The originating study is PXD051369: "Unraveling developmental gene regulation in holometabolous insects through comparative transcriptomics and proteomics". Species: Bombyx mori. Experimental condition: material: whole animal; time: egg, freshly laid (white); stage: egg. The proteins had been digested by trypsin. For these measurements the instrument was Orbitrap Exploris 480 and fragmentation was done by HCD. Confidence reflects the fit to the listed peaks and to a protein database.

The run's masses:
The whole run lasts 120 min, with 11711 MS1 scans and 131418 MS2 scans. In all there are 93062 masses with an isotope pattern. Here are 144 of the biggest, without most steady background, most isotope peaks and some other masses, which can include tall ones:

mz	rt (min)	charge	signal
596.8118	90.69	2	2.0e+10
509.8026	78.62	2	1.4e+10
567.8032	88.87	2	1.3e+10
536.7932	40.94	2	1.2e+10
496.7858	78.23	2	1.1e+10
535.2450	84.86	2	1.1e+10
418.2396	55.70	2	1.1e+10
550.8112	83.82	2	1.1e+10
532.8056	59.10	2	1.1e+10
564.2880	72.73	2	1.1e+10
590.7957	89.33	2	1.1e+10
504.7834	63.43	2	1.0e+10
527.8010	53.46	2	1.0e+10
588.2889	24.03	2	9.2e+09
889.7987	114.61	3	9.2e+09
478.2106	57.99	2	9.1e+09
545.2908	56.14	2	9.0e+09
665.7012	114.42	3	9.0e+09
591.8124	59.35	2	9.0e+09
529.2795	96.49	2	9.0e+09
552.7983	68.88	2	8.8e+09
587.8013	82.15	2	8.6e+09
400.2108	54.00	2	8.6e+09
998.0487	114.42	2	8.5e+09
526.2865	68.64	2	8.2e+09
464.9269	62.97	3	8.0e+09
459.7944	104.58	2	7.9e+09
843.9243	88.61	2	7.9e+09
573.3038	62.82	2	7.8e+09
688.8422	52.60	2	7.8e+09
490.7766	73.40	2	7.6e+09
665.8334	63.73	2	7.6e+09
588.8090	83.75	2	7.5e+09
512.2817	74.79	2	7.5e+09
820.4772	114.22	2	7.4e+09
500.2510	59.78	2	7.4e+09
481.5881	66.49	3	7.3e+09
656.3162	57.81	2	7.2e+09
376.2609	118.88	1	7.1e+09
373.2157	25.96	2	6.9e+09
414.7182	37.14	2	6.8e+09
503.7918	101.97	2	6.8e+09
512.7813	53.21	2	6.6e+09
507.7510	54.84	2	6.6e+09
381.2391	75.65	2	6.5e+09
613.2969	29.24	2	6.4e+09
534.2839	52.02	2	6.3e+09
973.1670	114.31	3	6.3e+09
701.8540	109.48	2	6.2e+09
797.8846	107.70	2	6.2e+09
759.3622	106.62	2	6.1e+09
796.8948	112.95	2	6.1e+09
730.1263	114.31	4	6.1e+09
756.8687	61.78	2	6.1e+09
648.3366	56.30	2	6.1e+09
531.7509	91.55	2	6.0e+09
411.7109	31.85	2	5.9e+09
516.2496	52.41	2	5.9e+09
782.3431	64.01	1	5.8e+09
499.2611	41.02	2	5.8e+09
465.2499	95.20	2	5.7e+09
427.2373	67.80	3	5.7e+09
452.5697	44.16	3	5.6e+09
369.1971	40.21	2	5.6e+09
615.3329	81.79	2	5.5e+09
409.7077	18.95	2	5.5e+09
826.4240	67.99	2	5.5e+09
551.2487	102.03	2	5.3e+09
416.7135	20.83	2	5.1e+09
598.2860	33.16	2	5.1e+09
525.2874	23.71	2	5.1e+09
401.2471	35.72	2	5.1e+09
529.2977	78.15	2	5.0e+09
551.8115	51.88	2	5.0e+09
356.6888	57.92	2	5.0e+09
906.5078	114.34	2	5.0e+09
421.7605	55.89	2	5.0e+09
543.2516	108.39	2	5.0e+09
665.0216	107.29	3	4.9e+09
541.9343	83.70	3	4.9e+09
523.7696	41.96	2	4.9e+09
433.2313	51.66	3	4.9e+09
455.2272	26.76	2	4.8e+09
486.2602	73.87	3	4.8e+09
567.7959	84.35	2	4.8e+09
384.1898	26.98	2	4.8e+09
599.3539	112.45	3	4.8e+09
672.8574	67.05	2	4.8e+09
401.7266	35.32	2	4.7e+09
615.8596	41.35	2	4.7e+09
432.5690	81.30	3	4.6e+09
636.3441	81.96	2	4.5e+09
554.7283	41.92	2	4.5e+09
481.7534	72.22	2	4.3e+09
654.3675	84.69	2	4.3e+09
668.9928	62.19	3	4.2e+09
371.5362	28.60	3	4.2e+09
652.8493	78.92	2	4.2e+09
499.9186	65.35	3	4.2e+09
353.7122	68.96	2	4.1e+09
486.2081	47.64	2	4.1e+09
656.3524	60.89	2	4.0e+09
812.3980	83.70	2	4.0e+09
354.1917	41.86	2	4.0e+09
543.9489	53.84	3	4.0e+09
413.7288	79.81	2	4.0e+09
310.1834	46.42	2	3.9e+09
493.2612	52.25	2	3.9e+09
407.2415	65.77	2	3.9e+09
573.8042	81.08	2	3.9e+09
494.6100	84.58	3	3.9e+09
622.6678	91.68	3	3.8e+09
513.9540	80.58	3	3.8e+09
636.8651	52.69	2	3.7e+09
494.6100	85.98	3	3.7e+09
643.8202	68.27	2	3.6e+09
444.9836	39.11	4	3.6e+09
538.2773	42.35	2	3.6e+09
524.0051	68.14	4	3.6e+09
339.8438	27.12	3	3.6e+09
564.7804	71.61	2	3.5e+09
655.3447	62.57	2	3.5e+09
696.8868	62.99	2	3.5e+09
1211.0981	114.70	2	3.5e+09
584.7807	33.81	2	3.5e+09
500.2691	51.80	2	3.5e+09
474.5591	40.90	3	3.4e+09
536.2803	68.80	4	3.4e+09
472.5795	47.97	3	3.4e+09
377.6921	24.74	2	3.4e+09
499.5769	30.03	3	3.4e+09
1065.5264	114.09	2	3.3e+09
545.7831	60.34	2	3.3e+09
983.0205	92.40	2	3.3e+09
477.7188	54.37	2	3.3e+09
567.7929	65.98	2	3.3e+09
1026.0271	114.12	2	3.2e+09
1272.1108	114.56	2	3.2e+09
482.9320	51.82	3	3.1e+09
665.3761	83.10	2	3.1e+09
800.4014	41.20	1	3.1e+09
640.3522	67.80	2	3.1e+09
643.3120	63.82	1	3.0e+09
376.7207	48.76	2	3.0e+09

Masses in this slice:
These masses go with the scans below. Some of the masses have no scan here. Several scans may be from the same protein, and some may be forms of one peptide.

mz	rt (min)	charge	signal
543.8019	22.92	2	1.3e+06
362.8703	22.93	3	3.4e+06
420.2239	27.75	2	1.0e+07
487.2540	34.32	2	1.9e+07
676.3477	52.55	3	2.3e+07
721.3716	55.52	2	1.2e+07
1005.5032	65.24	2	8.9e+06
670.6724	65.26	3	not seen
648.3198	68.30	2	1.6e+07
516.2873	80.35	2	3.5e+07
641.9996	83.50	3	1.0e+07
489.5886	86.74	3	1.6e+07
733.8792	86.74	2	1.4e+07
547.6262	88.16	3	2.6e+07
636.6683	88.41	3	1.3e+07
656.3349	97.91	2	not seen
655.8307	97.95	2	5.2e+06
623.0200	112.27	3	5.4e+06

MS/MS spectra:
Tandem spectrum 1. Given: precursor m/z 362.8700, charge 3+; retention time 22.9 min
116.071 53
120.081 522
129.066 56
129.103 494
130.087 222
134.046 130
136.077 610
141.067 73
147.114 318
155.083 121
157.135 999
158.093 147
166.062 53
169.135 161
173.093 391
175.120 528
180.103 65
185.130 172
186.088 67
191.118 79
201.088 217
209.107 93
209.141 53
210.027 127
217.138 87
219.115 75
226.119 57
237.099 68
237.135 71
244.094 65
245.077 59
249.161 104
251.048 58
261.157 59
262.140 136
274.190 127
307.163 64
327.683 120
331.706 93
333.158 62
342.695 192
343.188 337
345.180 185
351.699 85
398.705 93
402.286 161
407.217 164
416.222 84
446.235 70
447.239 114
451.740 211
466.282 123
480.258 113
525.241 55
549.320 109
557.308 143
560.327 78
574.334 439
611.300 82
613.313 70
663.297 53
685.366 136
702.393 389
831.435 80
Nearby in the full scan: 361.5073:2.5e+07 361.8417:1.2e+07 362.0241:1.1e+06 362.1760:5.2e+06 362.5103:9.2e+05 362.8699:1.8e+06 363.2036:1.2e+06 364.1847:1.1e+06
Ranked matches: {"AIAEQGDKVR": "almost certain, 99%"}
Annotation: 175.120: y1, 274.190: y2, 402.286: y3, 574.334: y5, 702.393: y6, 351.699: y6^2, 831.435: y7, 416.222: y7^2, 451.740: y8^2, 185.130: b2, 158.093: y1-NH3, 557.308: y5-NH3, 685.366: y6-NH3, 342.695: y6-H2O^2, 343.188: y6-NH3^2, 407.217: y7-H2O^2, 157.135: a2, 173.093: internal AE-CO, 186.088: internal QG, 201.088: internal AE

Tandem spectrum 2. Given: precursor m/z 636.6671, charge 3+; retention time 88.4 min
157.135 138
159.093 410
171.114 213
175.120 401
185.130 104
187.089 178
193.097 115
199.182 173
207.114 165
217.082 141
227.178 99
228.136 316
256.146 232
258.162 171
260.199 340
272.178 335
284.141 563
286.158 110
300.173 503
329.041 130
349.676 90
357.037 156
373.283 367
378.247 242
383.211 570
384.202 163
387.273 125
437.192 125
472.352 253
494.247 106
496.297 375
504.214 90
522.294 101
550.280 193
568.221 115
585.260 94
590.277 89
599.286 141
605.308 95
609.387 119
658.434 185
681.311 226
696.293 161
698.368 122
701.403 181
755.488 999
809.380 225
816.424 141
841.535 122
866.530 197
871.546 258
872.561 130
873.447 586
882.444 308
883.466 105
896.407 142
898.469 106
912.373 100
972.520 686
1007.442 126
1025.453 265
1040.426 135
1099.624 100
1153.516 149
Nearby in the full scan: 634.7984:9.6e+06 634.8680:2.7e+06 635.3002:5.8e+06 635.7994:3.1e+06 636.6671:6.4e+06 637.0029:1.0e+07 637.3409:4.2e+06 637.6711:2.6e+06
Ranked matches: {"LGNQHMQSEQPWVLLK": "almost certain, 99%"}
Annotation: 260.199: y2, 373.283: y3, 472.352: y4, 658.434: y5, 755.488: y6, 378.247: y6^2, 1099.624: y9, 171.114: b2, 550.280: b5, 809.380: b7, 896.407: b8, 1025.453: b9, 1153.516: b10, 1007.442: b9-H2O, 383.211: internal PWV, 437.192: internal GNQH, 496.297: internal PWVL, 159.093: immonium W

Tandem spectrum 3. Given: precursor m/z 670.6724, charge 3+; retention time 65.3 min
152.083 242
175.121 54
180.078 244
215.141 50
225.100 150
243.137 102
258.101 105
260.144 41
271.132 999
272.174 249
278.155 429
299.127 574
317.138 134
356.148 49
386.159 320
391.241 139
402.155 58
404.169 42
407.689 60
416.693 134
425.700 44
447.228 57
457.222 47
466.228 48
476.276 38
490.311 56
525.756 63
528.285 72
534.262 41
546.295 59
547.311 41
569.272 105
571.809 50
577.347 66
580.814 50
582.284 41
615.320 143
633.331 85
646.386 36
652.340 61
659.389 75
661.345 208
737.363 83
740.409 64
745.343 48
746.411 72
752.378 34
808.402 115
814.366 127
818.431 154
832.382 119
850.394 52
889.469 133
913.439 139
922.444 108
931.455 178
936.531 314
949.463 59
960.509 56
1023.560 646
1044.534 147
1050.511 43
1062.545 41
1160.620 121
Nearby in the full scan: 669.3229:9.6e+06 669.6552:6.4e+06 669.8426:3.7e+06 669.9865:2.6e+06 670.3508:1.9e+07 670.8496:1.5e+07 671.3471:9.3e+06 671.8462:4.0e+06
Ranked matches: {"[Gln->pyro-Glu]-QAETRPAANQAAGDVASLEK": "highly likely, 90%"}
Annotation: 476.276: y4, 547.311: y5, 646.386: y6, 818.431: y8, 889.469: y9, 960.509: y10, 569.272: b5, 737.363: b7, 808.402: b8, 922.444: b9, 1050.511: b10, 525.756: b10^2

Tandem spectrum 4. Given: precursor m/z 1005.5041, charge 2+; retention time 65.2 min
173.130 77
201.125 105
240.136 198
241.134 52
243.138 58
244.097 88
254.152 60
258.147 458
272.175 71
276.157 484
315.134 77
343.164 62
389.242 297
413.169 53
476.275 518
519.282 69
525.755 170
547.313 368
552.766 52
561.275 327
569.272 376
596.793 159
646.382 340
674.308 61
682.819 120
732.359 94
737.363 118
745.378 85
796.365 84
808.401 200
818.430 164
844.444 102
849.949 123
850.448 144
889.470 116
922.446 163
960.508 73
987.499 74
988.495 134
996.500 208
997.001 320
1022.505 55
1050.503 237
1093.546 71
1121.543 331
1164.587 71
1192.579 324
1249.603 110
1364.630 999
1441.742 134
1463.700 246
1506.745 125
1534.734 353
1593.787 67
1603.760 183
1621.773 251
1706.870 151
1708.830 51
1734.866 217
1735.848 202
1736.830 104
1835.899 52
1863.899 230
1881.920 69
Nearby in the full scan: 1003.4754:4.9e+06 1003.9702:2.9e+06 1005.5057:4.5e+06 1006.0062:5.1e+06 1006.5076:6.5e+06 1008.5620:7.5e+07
The same neutral mass as scan 3, at another charge and at about the same time. Shared peaks include that scan's b10, b10^2, y4, y5, y6, y8, y9 and y10.
Ranked matches: {"[Gln->pyro-Glu]-QAETRPAANQAAGDVASLEK": "almost certain, 99%"}
Annotation: 276.157: y2, 389.242: y3, 476.275: y4, 547.313: y5, 646.382: y6, 818.430: y8, 889.470: y9, 960.508: y10, 1441.742: y15, 849.949: y17^2, 413.169: b4, 569.272: b5, 737.363: b7, 808.401: b8, 922.446: b9, 1050.503: b10, 525.755: b10^2, 1121.543: b11, 561.275: b11^2, 1192.579: b12, 596.793: b12^2, 1249.603: b13, 1364.630: b14, 682.819: b14^2, 1463.700: b15, 732.359: b15^2, 1534.734: b16, 1621.773: b17, 1734.866: b18, 1863.899: b19, 258.147: y2-H2O, 552.766: b11-NH3^2, 674.308: b14-NH3^2, 1603.760: b17-H2O, 1022.505: a10, 1093.546: a11, 1164.587: a12, 1506.745: a16, 1706.870: a18, 1835.899: a19, 996.500: precursor-H2O^2, 997.001: precursor-NH3^2, 173.130: internal SL-CO, 201.125: internal SL, 240.136: internal PAA, 243.138: internal LE, 244.097: internal AGD, 315.134: internal AAGD, 343.164: internal AGDV, 850.448: y17^2 M+1

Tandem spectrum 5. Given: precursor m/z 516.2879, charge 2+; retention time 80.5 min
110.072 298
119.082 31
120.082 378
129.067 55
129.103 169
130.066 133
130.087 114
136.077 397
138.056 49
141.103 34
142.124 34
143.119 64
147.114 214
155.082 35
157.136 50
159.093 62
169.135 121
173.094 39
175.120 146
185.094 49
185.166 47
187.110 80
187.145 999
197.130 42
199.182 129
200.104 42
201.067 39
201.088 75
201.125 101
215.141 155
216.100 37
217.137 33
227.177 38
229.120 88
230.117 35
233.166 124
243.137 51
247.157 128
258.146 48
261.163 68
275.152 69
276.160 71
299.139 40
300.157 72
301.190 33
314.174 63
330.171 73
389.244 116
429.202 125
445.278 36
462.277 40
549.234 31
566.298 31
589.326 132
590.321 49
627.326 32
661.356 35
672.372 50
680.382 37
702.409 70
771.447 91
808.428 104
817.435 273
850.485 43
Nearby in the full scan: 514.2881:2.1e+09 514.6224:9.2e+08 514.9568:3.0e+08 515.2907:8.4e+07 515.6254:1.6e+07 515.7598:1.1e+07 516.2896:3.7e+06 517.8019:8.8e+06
Ranked matches: {"TLDIAELEK": "almost certain, 99%"}
Annotation: 147.114: y1, 276.160: y2, 389.244: y3, 589.326: y5, 702.409: y6, 817.435: y7, 215.141: b2, 330.171: b3, 129.103: y1-H2O, 130.087: y1-NH3, 258.146: y2-H2O, 197.130: b2-H2O, 187.145: a2, 300.157: internal DIA, 314.174: internal IAE, 429.202: internal DIAE

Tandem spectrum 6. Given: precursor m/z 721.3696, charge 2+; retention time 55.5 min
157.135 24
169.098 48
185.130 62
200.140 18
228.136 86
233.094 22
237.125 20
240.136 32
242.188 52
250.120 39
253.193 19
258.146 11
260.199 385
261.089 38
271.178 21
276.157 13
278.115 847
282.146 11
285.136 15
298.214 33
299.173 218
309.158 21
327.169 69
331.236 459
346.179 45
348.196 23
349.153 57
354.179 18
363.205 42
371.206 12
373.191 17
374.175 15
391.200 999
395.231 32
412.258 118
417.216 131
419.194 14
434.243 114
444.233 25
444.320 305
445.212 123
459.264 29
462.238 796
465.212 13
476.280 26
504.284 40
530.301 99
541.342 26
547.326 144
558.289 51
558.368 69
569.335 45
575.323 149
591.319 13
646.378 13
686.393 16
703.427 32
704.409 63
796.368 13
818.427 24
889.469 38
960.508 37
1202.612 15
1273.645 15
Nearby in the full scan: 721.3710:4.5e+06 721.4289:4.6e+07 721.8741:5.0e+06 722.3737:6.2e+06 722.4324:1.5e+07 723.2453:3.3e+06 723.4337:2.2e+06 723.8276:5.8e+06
Compared with scan 4, this peptide measures about 568.27 Da lighter. Shared peaks include that scan's y2, y4, y6, y8, y9 and y10. Moved by the same mass: that scan's b7 to 169.098 (b2 here), b8 to 240.136 (b3 here), b9 to 354.179 (b4 here), b14 to 796.368 (b9 here).
Ranked matches: {"PAANQAAGDVASLEK": "highly likely, 90%"}
Annotation: 276.157: y2, 476.280: y4, 646.378: y6, 818.427: y8, 889.469: y9, 960.508: y10, 1202.612: y12, 1273.645: y13, 169.098: b2, 240.136: b3, 354.179: b4, 796.368: b9, 258.146: y2-H2O, 465.212: b5-NH3

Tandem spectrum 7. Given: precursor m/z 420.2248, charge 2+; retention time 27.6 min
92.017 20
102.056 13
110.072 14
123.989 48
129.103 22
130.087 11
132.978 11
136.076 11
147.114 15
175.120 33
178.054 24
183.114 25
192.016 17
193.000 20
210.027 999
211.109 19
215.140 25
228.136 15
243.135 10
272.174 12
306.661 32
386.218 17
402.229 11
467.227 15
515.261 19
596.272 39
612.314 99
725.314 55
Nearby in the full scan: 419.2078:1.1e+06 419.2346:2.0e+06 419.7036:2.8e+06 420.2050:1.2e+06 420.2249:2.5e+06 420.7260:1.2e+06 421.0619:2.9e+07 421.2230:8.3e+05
Ranked matches: {"LNPENPR": "highly likely, 90%"}
Annotation: 175.120: y1, 272.174: y2, 386.218: y3, 515.261: y4, 612.314: y5, 306.661: y5^2, 228.136: b2, 211.109: b2-NH3, 102.056: immonium E

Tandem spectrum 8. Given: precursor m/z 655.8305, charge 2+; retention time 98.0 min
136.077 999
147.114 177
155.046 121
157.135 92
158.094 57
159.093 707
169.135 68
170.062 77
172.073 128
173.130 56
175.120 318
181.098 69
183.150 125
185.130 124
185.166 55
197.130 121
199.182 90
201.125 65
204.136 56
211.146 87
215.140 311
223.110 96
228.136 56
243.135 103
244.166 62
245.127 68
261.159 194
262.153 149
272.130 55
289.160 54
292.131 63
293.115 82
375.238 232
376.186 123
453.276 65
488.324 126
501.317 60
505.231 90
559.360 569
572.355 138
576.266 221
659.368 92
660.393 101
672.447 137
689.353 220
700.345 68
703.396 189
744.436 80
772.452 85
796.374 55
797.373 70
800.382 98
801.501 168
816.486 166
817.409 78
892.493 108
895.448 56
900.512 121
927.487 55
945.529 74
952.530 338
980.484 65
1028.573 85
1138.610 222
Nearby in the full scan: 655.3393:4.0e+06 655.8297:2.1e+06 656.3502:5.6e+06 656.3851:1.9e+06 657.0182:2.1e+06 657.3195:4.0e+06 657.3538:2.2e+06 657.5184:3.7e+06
Ranked matches: {"SDYELMALVNR": "almost certain, 99%"}
Annotation: 175.120: y1, 289.160: y2, 501.317: y4, 572.355: y5, 703.396: y6, 816.486: y7, 945.529: y8, 158.094: y1-NH3, 136.077: immonium Y
Apparently also in the isolation window: LAVQQIFSHLR (2+), giving 185.130: b2, 659.368: y5, 772.452: y6, 900.512: y7, 1028.573: y8

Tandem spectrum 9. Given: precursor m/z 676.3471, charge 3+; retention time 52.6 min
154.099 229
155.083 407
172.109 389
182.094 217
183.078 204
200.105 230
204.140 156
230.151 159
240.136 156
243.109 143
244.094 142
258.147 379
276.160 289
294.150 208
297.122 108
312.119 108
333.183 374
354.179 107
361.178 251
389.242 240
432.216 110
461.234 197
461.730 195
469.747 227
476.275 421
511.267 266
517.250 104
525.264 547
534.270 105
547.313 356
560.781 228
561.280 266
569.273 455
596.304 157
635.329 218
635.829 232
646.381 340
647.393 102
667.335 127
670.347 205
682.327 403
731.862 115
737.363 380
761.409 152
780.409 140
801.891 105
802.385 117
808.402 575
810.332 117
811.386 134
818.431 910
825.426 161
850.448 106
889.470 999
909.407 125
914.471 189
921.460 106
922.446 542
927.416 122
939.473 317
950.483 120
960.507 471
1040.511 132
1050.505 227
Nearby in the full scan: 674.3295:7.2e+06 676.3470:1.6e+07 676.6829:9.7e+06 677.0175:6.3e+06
Against scan 3, this peptide measures about 17.02 Da heavier. Recurring here: that scan's y4, y5, y6, y8, y9 and y10. Shifted by that mass, divided by the ion's charge: scan 3's b8 to 825.426, b9 to 939.473, b10^2 to 534.270.
Ranked matches: {"QAETRPAANQAAGDVASLEK": "almost certain, 99%"}
Annotation: 276.160: y2, 389.242: y3, 476.275: y4, 547.313: y5, 646.381: y6, 761.409: y7, 818.431: y8, 889.470: y9, 960.507: y10, 914.471: y18^2, 200.105: b2, 825.426: b8, 939.473: b9, 534.270: b10^2, 258.147: y2-H2O, 182.094: b2-H2O, 183.078: b2-NH3, 312.119: b3-NH3, 569.273: b5-NH3, 737.363: b7-NH3, 808.402: b8-NH3, 921.460: b9-H2O, 922.446: b9-NH3, 461.234: b9-H2O^2, 461.730: b9-NH3^2, 1050.505: b10-NH3, 525.264: b10-H2O^2, 560.781: b11-H2O^2, 561.280: b11-NH3^2, 596.304: b12-H2O^2, 682.327: b14-H2O^2, 731.862: b15-H2O^2, 811.386: b17-NH3^2, 172.109: a2, 670.347: precursor-H2O^3, 240.136: internal PAA, 243.109: internal NQ, 244.094: internal AGD, 354.179: internal PAAN

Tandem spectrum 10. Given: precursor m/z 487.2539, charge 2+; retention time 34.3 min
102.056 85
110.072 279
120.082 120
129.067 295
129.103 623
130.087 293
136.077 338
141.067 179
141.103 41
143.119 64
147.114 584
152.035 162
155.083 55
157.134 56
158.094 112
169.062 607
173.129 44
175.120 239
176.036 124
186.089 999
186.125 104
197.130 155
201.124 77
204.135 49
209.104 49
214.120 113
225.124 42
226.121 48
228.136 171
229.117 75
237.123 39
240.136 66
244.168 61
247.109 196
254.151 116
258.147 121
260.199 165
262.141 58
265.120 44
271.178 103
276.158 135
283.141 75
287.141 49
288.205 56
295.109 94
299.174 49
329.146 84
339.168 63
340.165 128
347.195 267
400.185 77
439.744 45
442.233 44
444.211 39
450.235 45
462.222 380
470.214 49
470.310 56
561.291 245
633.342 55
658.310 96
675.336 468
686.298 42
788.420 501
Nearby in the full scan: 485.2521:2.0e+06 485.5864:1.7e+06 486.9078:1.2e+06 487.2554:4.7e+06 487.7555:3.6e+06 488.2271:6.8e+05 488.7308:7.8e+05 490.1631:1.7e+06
Ranked matches: {"GQLNVDAEK": "almost certain, 99%"}
Annotation: 147.114: y1, 276.158: y2, 347.195: y3, 462.222: y4, 561.291: y5, 675.336: y6, 788.420: y7, 186.089: b2, 299.174: b3, 129.103: y1-H2O, 130.087: y1-NH3, 258.147: y2-H2O, 444.211: y4-H2O, 658.310: y6-NH3, 450.235: y8-NH3^2, 169.062: b2-NH3, 158.094: a2, 271.178: a3, 186.125: internal NV-CO, 214.120: internal NV, 228.136: internal LN, 329.146: internal NVD, 400.185: internal NVDA, 442.233: internal LNVD, 102.056: immonium E

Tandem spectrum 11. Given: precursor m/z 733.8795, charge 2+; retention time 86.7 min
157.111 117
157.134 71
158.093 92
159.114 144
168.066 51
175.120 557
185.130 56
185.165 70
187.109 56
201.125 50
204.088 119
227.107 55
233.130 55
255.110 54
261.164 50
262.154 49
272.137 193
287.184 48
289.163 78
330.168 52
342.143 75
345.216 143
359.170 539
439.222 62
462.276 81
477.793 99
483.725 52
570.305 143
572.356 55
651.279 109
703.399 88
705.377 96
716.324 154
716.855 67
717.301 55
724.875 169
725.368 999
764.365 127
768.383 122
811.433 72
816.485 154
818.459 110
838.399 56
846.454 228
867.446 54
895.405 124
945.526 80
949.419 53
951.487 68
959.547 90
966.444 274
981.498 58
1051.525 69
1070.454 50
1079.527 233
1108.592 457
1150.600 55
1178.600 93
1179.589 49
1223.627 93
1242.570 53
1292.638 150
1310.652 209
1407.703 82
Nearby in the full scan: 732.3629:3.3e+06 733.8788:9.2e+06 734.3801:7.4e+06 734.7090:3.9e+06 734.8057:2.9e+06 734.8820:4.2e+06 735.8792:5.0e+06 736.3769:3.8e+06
Compared with scan 8, this peptide measures about 156.10 Da heavier. Recurring here: scan 8's y1, y2, y5, y6, y7 and y8.
Ranked matches: {"RSDYELMALVNR": "almost certain, 99%"}
Annotation: 175.120: y1, 289.163: y2, 572.356: y5, 703.399: y6, 816.485: y7, 945.526: y8, 1108.592: y9, 1223.627: y10, 1310.652: y11, 359.170: b3, 651.279: b5, 764.365: b6, 895.405: b7, 966.444: b8, 483.725: b8^2, 1079.527: b9, 1178.600: b10, 1292.638: b11, 157.111: y1-H2O, 158.093: y1-NH3, 272.137: y2-NH3, 342.143: b3-NH3, 949.419: b8-NH3, 1150.600: a10, 724.875: precursor-H2O^2, 725.368: precursor-NH3^2, 157.134: internal AL-CO, 185.130: internal AL

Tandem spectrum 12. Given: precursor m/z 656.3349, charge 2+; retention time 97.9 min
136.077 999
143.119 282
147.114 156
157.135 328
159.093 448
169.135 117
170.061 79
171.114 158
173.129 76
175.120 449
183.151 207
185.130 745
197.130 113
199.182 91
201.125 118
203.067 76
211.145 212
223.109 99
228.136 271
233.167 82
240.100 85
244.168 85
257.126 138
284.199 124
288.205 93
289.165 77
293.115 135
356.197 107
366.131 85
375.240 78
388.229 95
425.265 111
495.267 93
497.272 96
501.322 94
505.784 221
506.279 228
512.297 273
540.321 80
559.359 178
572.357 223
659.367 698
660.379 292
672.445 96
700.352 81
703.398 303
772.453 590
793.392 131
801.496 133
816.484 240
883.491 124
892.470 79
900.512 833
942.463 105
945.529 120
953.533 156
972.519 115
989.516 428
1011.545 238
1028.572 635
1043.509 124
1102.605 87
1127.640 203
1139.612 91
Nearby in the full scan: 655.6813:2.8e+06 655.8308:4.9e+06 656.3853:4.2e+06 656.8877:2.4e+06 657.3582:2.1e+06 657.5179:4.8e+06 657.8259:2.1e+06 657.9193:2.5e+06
Ranked matches: {"SDYELMALVNR at M+1": "highly likely, 90%"}
Annotation: 175.120: y1, 289.165: y2, 388.229: y3, 501.322: y4, 572.357: y5, 703.398: y6, 816.484: y7, 945.529: y8, 203.067: b2, 366.131: b3, 284.199: internal ALV, 136.077: immonium Y

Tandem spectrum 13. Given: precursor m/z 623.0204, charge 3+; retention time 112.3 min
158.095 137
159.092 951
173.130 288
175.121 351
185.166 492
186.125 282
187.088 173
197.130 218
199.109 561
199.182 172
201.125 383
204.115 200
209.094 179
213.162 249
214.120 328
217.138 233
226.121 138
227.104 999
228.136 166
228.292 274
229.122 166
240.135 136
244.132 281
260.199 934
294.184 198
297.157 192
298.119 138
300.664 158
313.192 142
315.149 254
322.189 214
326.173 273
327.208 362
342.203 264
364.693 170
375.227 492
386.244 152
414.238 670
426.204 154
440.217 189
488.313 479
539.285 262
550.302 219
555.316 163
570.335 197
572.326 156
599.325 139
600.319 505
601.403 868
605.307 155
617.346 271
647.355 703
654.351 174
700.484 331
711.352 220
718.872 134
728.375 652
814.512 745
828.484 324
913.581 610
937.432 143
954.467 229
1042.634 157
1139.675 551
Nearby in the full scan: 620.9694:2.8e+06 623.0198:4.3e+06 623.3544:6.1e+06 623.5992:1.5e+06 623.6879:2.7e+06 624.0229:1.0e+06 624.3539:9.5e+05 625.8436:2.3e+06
Ranked matches: {"DKAVWQPEVNVLLDLK": "almost certain, 99%"}
Annotation: 260.199: y2, 375.227: y3, 488.313: y4, 601.403: y5, 814.512: y7, 913.581: y8, 1042.634: y9, 1139.675: y10, 570.335: y10^2, 244.132: b2, 414.238: b4, 600.319: b5, 300.664: b5^2, 728.375: b6, 364.693: b6^2, 954.467: b8, 226.121: b2-H2O, 227.104: b2-NH3, 297.157: b3-H2O, 199.109: b4-NH3^2, 711.352: b6-NH3, 386.244: a4, 572.326: a5, 617.346: precursor-NH3^3, 185.166: internal VL-CO, 186.125: internal VN-CO, 201.125: internal EV-CO, 213.162: internal VL, 214.120: internal VN, 229.122: internal EV, 313.192: internal VNV, 315.149: internal WQ, 326.173: internal PEV, 327.208: internal NVL, 342.203: internal LLD, 440.217: internal PEVN, 539.285: internal PEVNV, 159.092: immonium W

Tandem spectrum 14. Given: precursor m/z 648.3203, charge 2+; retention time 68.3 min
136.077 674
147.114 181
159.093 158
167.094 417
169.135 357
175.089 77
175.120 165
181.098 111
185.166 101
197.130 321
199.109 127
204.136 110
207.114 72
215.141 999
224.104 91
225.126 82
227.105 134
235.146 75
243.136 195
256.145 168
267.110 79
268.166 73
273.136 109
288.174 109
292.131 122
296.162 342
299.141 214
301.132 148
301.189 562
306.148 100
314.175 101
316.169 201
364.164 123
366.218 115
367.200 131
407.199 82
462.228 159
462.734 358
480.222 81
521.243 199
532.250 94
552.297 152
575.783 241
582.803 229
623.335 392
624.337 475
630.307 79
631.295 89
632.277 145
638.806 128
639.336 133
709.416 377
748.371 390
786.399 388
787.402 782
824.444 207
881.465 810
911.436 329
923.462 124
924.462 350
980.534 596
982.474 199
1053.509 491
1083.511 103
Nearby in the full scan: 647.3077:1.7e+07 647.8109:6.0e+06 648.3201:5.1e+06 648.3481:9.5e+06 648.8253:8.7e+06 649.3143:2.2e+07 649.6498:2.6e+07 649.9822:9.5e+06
Ranked matches: {"EIAAYVQNMEK": "almost certain, 99%"}
Annotation: 147.114: y1, 407.199: y3, 521.243: y4, 748.371: y6, 911.436: y7, 982.474: y8, 1053.509: y9, 243.136: b2, 314.175: b3, 631.295: y5-H2O, 632.277: y5-NH3, 225.126: b2-H2O, 296.162: b3-H2O, 367.200: b4-H2O, 215.141: a2, 306.148: internal AAY, 136.077: immonium Y

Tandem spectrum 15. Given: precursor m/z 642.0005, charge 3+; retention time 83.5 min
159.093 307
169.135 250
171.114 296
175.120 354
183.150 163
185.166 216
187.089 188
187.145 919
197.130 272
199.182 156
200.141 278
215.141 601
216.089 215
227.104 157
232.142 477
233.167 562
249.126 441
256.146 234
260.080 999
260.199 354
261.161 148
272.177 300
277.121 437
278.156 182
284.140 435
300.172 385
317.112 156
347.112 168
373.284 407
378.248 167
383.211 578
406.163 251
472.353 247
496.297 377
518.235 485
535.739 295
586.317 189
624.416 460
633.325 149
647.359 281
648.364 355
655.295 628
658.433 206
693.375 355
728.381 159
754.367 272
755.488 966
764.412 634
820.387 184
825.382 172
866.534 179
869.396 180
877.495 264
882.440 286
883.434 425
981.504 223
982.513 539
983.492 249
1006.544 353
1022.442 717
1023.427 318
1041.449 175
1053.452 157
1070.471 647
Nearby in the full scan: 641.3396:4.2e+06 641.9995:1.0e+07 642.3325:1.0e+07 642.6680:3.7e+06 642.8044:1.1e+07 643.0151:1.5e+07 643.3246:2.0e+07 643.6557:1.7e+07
Against scan 2, the neutral mass is about 16.00 Da heavier. Recurring here: that scan's b2, y2, y3, y4, y5, y6 and y6^2. Moved by the same mass: that scan's b9 to 1041.449.
Ranked matches: {"LGNQHM[Oxidation]QSEQPWVLLK": "almost certain, 99%"}
Annotation: 260.199: y2, 373.284: y3, 187.145: y3^2, 472.353: y4, 658.433: y5, 755.488: y6, 378.248: y6^2, 171.114: b2, 1041.449: b9, 383.211: internal PWV, 496.297: internal PWVL, 159.093: immonium W

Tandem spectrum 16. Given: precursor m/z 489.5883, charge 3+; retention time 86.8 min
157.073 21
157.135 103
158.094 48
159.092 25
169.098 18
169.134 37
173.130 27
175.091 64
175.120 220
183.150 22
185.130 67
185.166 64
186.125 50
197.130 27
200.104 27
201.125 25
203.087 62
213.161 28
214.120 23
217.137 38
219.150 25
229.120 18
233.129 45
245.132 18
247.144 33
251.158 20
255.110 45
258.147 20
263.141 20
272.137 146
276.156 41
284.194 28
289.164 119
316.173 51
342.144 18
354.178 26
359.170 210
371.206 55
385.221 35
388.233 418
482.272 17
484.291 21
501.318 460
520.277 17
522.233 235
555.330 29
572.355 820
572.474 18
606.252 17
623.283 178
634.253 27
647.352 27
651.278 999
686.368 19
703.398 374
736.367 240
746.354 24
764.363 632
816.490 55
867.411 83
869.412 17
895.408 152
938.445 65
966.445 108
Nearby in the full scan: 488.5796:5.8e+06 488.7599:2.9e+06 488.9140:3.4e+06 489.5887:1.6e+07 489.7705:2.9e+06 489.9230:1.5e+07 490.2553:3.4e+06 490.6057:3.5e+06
Same neutral mass as scan 11, at another charge and at about the same time. Shared peaks include that scan's b6, b7, b8, y1, y2, y5, y6 and y7.
Ranked matches: {"RSDYELMALVNR": "almost certain, 99%"}
Annotation: 175.120: y1, 289.164: y2, 388.233: y3, 501.318: y4, 572.355: y5, 703.398: y6, 816.490: y7, 359.170: b3, 522.233: b4, 651.278: b5, 764.363: b6, 895.408: b7, 966.445: b8, 158.094: y1-NH3, 272.137: y2-NH3, 371.206: y3-NH3, 484.291: y4-NH3, 555.330: y5-NH3, 686.368: y6-NH3, 342.144: b3-NH3, 634.253: b5-NH3, 746.354: b6-H2O, 623.283: a5, 736.367: a6, 867.411: a7, 938.445: a8, 157.135: internal AL-CO, 175.091: internal MA-CO, 185.130: internal AL, 185.166: internal LV-CO, 186.125: internal VN-CO, 203.087: internal MA, 213.161: internal LV, 214.120: internal VN, 217.137: internal LM-CO, 245.132: internal LM, 316.173: internal LMA

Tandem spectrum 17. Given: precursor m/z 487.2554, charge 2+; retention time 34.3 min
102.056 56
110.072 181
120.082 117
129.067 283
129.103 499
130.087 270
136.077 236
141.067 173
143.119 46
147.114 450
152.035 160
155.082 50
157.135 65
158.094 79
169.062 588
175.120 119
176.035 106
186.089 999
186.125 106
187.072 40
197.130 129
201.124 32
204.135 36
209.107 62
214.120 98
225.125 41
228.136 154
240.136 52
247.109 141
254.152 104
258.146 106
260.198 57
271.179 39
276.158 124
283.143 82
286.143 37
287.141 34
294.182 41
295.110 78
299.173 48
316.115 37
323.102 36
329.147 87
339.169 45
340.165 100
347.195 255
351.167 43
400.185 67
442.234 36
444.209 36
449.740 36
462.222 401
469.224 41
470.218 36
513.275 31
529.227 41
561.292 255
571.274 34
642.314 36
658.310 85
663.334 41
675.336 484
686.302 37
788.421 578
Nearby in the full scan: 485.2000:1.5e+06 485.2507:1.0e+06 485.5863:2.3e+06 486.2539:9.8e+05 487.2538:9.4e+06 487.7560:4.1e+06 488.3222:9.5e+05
Same precursor as scan 10 and at about the same time. Shared peaks include that scan's b3, y1, y2, y3, y4, y5, y6 and y7.
Ranked matches: {"GQLNVDAEK": "almost certain, 99%"}
Annotation: 147.114: y1, 276.158: y2, 347.195: y3, 462.222: y4, 561.292: y5, 675.336: y6, 788.421: y7, 186.089: b2, 299.173: b3, 129.103: y1-H2O, 130.087: y1-NH3, 258.146: y2-H2O, 444.209: y4-H2O, 658.310: y6-NH3, 449.740: y8-H2O^2, 169.062: b2-NH3, 158.094: a2, 271.179: a3, 186.125: internal NV-CO, 187.072: internal DA, 214.120: internal NV, 228.136: internal LN, 286.143: internal VDA, 316.115: internal DAE, 329.147: internal NVD, 400.185: internal NVDA, 442.234: internal LNVD, 102.056: immonium E

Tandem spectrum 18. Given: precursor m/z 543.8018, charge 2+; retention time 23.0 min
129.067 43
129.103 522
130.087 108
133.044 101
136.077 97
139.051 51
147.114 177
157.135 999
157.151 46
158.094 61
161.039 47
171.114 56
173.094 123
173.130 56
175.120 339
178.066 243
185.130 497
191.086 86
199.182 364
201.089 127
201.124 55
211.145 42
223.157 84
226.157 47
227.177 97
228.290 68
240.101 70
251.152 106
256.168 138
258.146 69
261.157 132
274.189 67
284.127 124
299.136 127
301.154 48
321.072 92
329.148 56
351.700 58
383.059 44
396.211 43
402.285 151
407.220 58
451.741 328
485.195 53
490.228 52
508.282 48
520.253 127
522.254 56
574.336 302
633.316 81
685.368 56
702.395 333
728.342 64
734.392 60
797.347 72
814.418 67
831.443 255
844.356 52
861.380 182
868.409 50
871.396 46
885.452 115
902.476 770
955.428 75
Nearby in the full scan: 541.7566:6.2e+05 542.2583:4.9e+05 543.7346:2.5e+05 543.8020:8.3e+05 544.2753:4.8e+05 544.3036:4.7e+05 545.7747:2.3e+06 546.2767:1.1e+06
The same neutral mass as scan 1, at another charge and at about the same time. Recurring here: that scan's y1, y2, y3, y5, y6, y6^2, y7 and y8^2.
Ranked matches: {"AIAEQGDKVR": "almost certain, 99%"}
Annotation: 175.120: y1, 274.189: y2, 402.285: y3, 574.336: y5, 702.395: y6, 351.700: y6^2, 831.443: y7, 902.476: y8, 451.741: y8^2, 508.282: y9^2, 185.130: b2, 256.168: b3, 158.094: y1-NH3, 685.368: y6-NH3, 814.418: y7-NH3, 407.220: y7-H2O^2, 885.452: y8-NH3, 157.135: a2, 173.094: internal AE-CO, 201.089: internal AE, 301.154: internal GDK, 329.148: internal AEQ

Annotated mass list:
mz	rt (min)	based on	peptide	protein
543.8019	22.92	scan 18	AIAEQGDKVR	BmMRS
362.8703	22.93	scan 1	AIAEQGDKVR	BmMRS
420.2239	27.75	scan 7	LNPENPR	BmMRS
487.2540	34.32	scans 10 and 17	GQLNVDAEK	BmMRS
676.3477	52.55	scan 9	QAETRPAANQAAGDVASLEK	BmMRS
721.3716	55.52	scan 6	PAANQAAGDVASLEK	BmMRS
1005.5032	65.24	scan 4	[Gln->pyro-Glu]-QAETRPAANQAAGDVASLEK	BmMRS
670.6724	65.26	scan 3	[Gln->pyro-Glu]-QAETRPAANQAAGDVASLEK	BmMRS
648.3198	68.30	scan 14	EIAAYVQNMEK	BmMRS
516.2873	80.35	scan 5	TLDIAELEK	BmMRS
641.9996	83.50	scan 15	LGNQHM[Oxidation]QSEQPWVLLK	BmMRS
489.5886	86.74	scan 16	RSDYELMALVNR	BmMRS
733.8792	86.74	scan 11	RSDYELMALVNR	BmMRS
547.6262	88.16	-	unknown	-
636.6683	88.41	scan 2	LGNQHMQSEQPWVLLK	BmMRS
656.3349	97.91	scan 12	SDYELMALVNR at M+1	BmMRS
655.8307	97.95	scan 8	SDYELMALVNR	BmMRS
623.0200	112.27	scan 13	DKAVWQPEVNVLLDLK	BmMRS

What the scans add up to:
- Scans 1, 2, 3, 4, 5, 6, 7, 8, 9, 10, 11, 12, 13, 14, 15, 16, 17 and 18: 11 peptides of Methionine--tRNA ligase, cytoplasmic (BmMRS, A0A0D6A6H2). These scans cover residues 670-692, 708-723, 763-771, 774-780, 828-836, 878-897, 959-968 and 976-991 of its 1001 residues.